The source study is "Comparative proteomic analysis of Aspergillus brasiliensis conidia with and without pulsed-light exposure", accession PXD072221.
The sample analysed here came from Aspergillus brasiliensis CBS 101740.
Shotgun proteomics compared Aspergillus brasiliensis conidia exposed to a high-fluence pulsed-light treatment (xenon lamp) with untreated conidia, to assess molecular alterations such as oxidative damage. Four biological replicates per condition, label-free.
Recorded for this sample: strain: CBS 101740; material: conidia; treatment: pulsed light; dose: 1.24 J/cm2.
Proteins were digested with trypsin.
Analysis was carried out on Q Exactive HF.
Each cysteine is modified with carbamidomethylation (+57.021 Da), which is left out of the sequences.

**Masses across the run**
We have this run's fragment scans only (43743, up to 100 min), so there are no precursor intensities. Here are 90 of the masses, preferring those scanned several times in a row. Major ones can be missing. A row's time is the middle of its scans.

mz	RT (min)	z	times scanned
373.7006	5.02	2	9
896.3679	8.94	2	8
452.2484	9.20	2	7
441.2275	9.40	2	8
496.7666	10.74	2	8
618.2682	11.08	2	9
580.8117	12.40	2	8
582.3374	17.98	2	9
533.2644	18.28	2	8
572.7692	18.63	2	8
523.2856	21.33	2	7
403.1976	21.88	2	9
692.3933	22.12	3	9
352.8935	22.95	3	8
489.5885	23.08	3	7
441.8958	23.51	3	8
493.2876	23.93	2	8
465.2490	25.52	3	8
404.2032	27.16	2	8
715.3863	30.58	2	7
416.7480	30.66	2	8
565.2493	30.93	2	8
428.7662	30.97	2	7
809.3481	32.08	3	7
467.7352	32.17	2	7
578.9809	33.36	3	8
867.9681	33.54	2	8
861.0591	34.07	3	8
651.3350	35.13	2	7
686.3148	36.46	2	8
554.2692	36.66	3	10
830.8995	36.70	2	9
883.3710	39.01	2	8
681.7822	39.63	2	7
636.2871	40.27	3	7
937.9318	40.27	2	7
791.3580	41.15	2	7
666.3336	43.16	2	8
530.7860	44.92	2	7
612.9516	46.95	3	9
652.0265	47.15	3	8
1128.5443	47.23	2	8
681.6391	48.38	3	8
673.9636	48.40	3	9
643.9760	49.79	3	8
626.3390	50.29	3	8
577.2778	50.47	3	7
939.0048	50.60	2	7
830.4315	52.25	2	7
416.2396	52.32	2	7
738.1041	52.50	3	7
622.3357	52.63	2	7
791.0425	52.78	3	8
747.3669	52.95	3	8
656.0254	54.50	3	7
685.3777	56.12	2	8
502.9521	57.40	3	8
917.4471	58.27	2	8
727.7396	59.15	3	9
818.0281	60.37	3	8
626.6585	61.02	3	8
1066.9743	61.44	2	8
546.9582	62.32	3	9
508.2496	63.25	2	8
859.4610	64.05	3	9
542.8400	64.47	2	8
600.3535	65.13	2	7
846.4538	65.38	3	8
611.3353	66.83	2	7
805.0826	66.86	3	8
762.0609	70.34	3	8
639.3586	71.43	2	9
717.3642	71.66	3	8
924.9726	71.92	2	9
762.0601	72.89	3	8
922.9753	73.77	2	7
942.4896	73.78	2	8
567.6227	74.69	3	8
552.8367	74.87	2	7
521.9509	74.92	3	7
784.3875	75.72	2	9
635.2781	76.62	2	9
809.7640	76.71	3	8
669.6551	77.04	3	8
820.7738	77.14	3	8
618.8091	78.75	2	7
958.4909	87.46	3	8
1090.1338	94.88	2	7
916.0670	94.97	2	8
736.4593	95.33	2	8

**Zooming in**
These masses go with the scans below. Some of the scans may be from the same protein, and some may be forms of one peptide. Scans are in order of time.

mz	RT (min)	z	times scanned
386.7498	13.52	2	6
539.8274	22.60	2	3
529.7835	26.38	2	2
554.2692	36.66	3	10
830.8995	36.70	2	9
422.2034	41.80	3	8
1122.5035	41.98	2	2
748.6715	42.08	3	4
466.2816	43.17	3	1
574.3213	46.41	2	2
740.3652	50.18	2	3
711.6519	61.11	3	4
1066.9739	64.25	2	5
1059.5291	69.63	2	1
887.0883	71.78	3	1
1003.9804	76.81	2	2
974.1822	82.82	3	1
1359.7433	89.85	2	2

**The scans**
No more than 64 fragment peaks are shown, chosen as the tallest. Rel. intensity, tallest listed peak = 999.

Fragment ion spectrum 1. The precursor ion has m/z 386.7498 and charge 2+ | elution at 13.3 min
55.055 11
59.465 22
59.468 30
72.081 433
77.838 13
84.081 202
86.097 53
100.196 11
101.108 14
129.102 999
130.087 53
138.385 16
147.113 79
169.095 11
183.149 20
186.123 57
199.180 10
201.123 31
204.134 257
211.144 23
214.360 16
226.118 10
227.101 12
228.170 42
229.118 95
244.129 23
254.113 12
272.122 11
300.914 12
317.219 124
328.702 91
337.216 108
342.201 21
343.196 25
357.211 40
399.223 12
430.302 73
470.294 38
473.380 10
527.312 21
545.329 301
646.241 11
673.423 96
Rank 1: VKDLLGK
Match probability: 0.95
Fragment annotation: y1 at 147.113 | y2 at 204.134 | y3 at 317.219 | y4 at 430.302 | y5 at 545.329 | y6 at 673.423 | y6^2 at 337.216 | b2 at 228.170 | b3 at 343.196 | y1-H2O at 129.102 | y1-NH3 at 130.087 | y2-H2O at 186.123 | y5-H2O at 527.312 | y6-NH3^2 at 328.702 | b2-NH3 at 211.144 | int(DL-CO) at 201.123 | int(DL) at 229.118 | int(KD) at 244.129 | int(DLL) at 342.201 | int(KDL) at 357.211 | int(DLLG) at 399.223 | int(KDLL) at 470.294 | imm. V at 72.081 | imm. K-NH3 at 84.081 | imm. L/I at 86.097 | imm. K at 101.108

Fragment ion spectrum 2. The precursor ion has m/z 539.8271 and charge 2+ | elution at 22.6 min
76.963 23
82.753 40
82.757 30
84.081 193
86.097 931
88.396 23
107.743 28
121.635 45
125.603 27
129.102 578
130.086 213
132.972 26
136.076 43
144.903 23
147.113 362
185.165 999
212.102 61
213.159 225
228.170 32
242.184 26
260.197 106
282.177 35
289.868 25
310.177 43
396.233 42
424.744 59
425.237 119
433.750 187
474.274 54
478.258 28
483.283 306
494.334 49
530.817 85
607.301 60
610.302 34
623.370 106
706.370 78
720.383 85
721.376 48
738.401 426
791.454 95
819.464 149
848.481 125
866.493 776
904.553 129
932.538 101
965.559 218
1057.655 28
Rank 1: IVKDEVILK with a sodium ion in place of a proton (+21.982 Da); the site is not settled
Match probability: 0.90
Fragment annotation: y1 at 147.113 | y2 at 260.197 | y5 at 623.370 | y6 at 738.401 | y7 at 866.493 | y7^2 at 433.750 | y8 at 965.559 | y8^2 at 483.283 | b2 at 213.159 | b5 at 607.301 | b6 at 706.370 | b7 at 819.464 | b8 at 932.538 | y1-H2O at 129.102 | y1-NH3 at 130.086 | y2-H2O at 242.184 | y6-H2O at 720.383 | y6-NH3 at 721.376 | y7-H2O at 848.481 | y7-H2O^2 at 424.744 | y7-NH3^2 at 425.237 | y8-H2O^2 at 474.274 | a2 at 185.165 | precursor-H2O^2 at 530.817 | int(VK) at 228.170 | imm. K-NH3 at 84.081 | imm. L/I at 86.097

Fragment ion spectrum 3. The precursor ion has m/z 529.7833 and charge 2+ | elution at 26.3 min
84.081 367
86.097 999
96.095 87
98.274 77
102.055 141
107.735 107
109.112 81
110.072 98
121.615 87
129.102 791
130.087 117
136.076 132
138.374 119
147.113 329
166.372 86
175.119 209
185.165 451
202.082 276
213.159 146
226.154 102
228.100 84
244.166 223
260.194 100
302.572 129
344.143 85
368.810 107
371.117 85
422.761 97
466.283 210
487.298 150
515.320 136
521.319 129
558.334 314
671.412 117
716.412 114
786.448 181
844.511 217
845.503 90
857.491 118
Rank 1: SNADLAAIQR
Match probability: 0.99
Fragment annotation: y1 at 175.119 | y4 at 487.298 | y5 at 558.334 | y6 at 671.412 | y7 at 786.448 | y8 at 857.491 | b2 at 202.082 | b4-NH3 at 371.117 | imm. L/I at 86.097

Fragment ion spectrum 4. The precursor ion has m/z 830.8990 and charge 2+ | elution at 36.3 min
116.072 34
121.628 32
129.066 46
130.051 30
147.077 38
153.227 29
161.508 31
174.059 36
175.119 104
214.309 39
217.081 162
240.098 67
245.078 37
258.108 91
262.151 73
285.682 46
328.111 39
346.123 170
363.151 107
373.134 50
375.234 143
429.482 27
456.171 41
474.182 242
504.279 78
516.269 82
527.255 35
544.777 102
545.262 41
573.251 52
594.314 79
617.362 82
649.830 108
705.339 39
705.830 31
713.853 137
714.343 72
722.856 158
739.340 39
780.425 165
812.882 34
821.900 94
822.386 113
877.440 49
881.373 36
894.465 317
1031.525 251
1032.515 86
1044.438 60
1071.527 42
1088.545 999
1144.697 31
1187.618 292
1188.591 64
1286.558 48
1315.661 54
Rank 1: unknown

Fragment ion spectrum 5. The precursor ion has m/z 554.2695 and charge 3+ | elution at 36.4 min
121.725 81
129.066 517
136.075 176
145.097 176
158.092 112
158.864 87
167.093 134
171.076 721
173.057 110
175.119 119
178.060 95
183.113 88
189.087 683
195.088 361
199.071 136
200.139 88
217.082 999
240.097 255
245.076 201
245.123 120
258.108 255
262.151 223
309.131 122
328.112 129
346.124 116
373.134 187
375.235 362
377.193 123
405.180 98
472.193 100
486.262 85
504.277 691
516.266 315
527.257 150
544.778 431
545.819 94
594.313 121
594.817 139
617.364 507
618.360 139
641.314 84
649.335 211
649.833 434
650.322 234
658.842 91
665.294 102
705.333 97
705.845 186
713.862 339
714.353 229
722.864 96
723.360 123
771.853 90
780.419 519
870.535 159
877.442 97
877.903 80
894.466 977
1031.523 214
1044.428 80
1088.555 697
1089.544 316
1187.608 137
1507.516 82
Rank 1: unknown

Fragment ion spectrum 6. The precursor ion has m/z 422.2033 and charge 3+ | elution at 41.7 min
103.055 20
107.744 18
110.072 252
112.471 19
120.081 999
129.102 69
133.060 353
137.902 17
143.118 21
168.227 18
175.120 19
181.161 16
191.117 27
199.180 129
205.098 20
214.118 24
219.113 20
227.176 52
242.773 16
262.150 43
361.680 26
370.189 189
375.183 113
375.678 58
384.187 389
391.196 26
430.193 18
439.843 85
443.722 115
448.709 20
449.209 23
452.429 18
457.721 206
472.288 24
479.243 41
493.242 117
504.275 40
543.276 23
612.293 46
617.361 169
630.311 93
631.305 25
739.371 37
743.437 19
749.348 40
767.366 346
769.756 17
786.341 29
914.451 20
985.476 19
Rank 1: KGDEISHFAFGG
Match probability: 0.99
Fragment annotation: y2 at 133.060 | b4 at 430.193 | b5 at 543.276 | b6 at 630.311 | b7 at 767.366 | b7^2 at 384.187 | b8^2 at 457.721 | b9 at 985.476 | b9^2 at 493.242 | b6-H2O at 612.293 | b7-H2O^2 at 375.183 | b7-NH3^2 at 375.678 | b8-NH3^2 at 449.209 | a7 at 739.371 | int(FA-CO) at 191.117 | int(FG) at 205.098 | int(FA) at 219.113 | imm. H at 110.072 | imm. F at 120.081

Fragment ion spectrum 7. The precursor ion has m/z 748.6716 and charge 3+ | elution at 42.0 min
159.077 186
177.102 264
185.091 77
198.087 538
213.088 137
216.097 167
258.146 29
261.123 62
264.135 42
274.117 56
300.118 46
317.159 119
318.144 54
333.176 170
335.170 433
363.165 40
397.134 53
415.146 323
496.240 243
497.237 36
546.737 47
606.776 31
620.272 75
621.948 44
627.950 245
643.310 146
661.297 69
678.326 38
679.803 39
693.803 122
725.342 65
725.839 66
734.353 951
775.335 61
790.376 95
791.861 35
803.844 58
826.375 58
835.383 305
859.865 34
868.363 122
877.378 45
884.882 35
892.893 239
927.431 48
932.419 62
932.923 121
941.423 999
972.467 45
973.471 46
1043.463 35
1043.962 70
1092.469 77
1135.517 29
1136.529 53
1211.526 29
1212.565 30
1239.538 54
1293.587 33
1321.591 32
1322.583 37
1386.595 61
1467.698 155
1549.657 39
Rank 1: ASGFPDSDPASREHFFYGEK
Match probability: 0.99
Fragment annotation: y3 at 333.176 | y4 at 496.240 | y5 at 643.310 | y6 at 790.376 | y7 at 927.431 | y9 at 1212.565 | y12 at 1467.698 | y12^2 at 734.353 | y13^2 at 791.861 | y14^2 at 835.383 | y15^2 at 892.893 | y16^2 at 941.423 | y18^2 at 1043.463 | b2 at 159.077 | b3 at 216.097 | b4 at 363.165 | y2-H2O at 258.146 | y12-H2O^2 at 725.342 | y12-NH3^2 at 725.839 | y14-H2O^2 at 826.375 | y16-H2O^2 at 932.419 | b3-H2O at 198.087 | a4 at 335.170 | int(PD-CO) at 185.091 | int(PD) at 213.088 | int(PDS) at 300.118 | int(PDSD) at 415.146 | int(PASREH) at 678.326 | y16-H2O^2 isotope at 932.923 | y18^2 isotope at 1043.962

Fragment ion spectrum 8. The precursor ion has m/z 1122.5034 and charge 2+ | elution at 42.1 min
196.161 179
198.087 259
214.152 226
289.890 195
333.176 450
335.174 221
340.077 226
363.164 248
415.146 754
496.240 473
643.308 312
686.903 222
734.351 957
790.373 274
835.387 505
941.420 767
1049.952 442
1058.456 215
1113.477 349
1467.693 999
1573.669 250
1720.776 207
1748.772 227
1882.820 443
The same neutral mass as scan 7, in a different charge state and at about the same time. Recurring here: that scan's y3, y4, y5, y6, y12, y12^2, y14^2 and y16^2.
Rank 1: ASGFPDSDPASREHFFYGEK
Match probability: 0.90
Fragment annotation: y3 at 333.176 | y4 at 496.240 | y5 at 643.308 | y6 at 790.373 | y12 at 1467.693 | y12^2 at 734.351 | y14^2 at 835.387 | y16^2 at 941.420 | b4 at 363.164 | b16 at 1748.772 | b3-H2O at 198.087 | int(PDSD) at 415.146

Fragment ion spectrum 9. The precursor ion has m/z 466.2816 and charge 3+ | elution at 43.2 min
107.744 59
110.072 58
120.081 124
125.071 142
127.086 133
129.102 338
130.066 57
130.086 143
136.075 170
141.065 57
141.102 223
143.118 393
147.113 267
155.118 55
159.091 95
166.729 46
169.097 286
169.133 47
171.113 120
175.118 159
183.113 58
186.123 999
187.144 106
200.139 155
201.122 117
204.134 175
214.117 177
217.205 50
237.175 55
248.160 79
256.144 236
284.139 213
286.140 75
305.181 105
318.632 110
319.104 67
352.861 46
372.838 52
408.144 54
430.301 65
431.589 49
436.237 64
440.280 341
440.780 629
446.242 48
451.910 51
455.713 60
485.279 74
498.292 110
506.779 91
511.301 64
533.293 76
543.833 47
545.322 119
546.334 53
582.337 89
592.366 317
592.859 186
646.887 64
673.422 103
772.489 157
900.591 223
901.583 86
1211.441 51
Compared with scan 1, the neutral mass is about 624.34 Da heavier. The peaks in common include that scan's y1, y2, y4, y5 and y6.
Rank 1: NVPWKVKDLLGK
Match probability: 0.99
Fragment annotation: y1 at 147.113 | y2 at 204.134 | y4 at 430.301 | y5 at 545.322 | y6 at 673.422 | y7 at 772.489 | y8 at 900.591 | y9^2 at 543.833 | y10^2 at 592.366 | b2 at 214.117 | y1-H2O at 129.102 | y1-NH3 at 130.086 | a2 at 186.123 | int(VPWK) at 511.301 | imm. W at 159.091

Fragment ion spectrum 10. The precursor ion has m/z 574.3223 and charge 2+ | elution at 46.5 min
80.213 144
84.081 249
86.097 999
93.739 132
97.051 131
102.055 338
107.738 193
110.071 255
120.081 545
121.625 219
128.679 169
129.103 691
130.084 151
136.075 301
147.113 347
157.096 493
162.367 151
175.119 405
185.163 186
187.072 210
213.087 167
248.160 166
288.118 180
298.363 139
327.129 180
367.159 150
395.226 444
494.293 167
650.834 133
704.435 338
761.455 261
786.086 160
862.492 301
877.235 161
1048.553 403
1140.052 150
Rank 1: VGETGPLVFTK
Match probability: 0.99
Fragment annotation: y1 at 147.113 | y2 at 248.160 | y3 at 395.226 | y4 at 494.293 | y6 at 704.435 | y7 at 761.455 | y8 at 862.492 | y10 at 1048.553 | b2 at 157.096 | y1-NH3 at 130.084 | a2 at 129.103 | int(GE) at 187.072 | int(GET) at 288.118 | imm. K-NH3 at 84.081 | imm. L/I at 86.097 | imm. E at 102.055 | imm. F at 120.081

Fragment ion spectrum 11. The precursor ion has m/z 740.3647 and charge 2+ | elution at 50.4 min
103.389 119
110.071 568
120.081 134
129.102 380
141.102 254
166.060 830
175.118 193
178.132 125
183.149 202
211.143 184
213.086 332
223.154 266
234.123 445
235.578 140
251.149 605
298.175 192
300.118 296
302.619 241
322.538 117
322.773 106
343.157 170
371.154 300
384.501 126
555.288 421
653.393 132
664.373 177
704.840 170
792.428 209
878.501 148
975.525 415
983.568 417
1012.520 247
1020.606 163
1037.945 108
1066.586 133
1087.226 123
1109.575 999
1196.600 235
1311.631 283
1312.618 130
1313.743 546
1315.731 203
Rank 1: APDSPGYQFLQTR
Match probability: 0.99
Fragment annotation: y1 at 175.118 | y5 at 664.373 | y6 at 792.428 | y8 at 1012.520 | y9 at 1109.575 | y9^2 at 555.288 | y10 at 1196.600 | y11 at 1311.631 | y12^2 at 704.840 | b4 at 371.154 | a2 at 141.102 | a4 at 343.157 | int(PDS) at 300.118 | imm. F at 120.081

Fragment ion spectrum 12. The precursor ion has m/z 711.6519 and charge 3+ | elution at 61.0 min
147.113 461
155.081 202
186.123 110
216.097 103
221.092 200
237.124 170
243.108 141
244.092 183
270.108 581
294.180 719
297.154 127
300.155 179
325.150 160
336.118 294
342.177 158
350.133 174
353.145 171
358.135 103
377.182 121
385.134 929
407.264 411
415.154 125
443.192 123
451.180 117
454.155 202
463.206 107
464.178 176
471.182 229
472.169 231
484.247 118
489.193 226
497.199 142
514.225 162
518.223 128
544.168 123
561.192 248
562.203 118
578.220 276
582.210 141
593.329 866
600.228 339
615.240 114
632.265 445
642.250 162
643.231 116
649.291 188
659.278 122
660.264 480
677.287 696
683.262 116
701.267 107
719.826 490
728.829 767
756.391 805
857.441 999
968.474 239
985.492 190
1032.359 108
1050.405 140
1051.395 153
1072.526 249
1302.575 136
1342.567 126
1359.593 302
Rank 1: unknown

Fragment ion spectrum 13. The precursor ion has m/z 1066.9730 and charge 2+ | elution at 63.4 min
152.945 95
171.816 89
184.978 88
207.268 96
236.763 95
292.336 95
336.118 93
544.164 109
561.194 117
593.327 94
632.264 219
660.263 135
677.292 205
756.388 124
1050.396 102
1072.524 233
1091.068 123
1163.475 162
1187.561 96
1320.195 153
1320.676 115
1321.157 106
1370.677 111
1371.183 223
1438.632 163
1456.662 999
Rank 1: no peptide assigned

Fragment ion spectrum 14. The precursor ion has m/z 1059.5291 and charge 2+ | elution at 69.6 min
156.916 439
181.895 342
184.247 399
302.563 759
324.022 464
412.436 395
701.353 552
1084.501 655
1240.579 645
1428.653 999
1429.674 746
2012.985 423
Rank 1: SIAFSAISTGVYGYPSEAAAR
Match probability: 0.60
Fragment annotation: y7 at 701.353 | y10 at 1084.501 | y12 at 1240.579 | y14 at 1428.653 | y20-H2O at 2012.985

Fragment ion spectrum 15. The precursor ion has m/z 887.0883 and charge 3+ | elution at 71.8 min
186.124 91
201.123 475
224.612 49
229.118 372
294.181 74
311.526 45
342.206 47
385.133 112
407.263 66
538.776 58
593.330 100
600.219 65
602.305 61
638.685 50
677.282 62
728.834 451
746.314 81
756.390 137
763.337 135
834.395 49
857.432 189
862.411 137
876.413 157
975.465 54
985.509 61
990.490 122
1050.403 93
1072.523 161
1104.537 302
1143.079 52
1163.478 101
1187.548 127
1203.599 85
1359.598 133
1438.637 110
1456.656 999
Rank 1: none found

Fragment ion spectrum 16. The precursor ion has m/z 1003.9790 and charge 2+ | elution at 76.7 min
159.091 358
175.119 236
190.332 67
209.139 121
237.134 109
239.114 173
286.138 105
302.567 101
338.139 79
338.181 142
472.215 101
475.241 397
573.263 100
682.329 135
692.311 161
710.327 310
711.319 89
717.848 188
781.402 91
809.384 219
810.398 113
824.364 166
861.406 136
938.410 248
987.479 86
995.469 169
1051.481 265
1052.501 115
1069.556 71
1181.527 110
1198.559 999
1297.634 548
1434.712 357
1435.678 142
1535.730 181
Rank 1: DGLWTHVFLNSFDYHR
Match probability: 0.99
Fragment annotation: y1 at 175.119 | y3 at 475.241 | y6 at 824.364 | y7 at 938.410 | y8 at 1051.481 | y9 at 1198.559 | y10 at 1297.634 | y11 at 1434.712 | y11^2 at 717.848 | y12 at 1535.730 | y13^2 at 861.406 | b3 at 286.138 | b4 at 472.215 | b5 at 573.263 | b6 at 710.327 | b7 at 809.384 | b9 at 1069.556 | y9-NH3 at 1181.527 | b6-H2O at 692.311 | a6 at 682.329 | precursor-NH3^2 at 995.469 | int(HV-CO) at 209.139 | int(HV) at 237.134 | int(TH) at 239.114 | int(THV) at 338.181 | imm. W at 159.091

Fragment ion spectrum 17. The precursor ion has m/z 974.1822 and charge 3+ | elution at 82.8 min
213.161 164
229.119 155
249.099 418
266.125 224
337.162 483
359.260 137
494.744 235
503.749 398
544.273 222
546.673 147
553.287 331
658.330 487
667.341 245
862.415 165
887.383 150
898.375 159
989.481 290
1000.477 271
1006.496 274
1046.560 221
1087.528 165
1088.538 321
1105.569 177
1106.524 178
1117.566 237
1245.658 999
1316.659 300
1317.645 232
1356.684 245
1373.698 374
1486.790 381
Rank 1: unassigned

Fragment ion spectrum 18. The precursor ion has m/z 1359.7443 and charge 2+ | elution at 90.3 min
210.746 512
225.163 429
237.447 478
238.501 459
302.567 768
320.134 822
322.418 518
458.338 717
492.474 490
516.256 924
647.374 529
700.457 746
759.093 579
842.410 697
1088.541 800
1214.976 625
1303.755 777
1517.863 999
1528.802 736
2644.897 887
Rank 1: [-17.0265]-QHAPVSGTVEVIDVIQGAAYLEVLVK
Match probability: 0.90
Fragment annotation: y4 at 458.338 | y6 at 700.457 | y12 at 1303.755 | y14 at 1517.863 | b3 at 320.134 | b5 at 516.256 | b11 at 1088.541 | b15 at 1528.802 | b9-H2O at 842.410

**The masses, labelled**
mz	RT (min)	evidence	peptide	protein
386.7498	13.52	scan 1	VKDLLGK	Phosphatidylserine decarboxylase (A0A1L9U396)
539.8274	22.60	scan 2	IVKDEVILK + a sodium ion in place of a proton (+21.982 Da) (site open)	Phosphatidylserine decarboxylase (A0A1L9U396)
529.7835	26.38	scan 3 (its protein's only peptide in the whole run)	SNADLAAIQR	Annexin (A0A1L9UAW4) (rests on one peptide)
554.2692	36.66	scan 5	not assigned	-
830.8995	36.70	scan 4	not assigned	-
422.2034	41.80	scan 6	KGDEISHFAFGG	Phosphatidylserine decarboxylase (A0A1L9U396)
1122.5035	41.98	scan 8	ASGFPDSDPASREHFFYGEK	Phosphatidylserine decarboxylase (A0A1L9U396)
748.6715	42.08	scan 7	ASGFPDSDPASREHFFYGEK	Phosphatidylserine decarboxylase (A0A1L9U396)
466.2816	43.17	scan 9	NVPWKVKDLLGK	Phosphatidylserine decarboxylase (A0A1L9U396)
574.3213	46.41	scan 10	VGETGPLVFTK	FACT complex subunit (A0A1L9UN96)
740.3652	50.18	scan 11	APDSPGYQFLQTR	Phosphatidylserine decarboxylase (A0A1L9U396)
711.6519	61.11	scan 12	not assigned	-
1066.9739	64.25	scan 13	not assigned	-
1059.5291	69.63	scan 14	SIAFSAISTGVYGYPSEAAAR (uncertain)	Macro domain-containing protein (A0A1L9UVY3), if the peptide is right
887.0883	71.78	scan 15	not assigned	-
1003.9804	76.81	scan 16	DGLWTHVFLNSFDYHR	Phosphatidylserine decarboxylase (A0A1L9U396)
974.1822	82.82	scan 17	not assigned	-
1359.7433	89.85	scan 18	[-17.0265]-QHAPVSGTVEVIDVIQGAAYLEVLVK	Phosphatidylserine decarboxylase (A0A1L9U396)

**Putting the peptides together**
- Scans 1, 2, 6, 7, 8, 9, 11, 16 and 18: 8 peptides of Phosphatidylserine decarboxylase (ASPBRDRAFT_49221, A0A1L9U396). These scans cover residues 207-227, 247-288, 319-331, 370-381 and 394-413 of its 437 residues.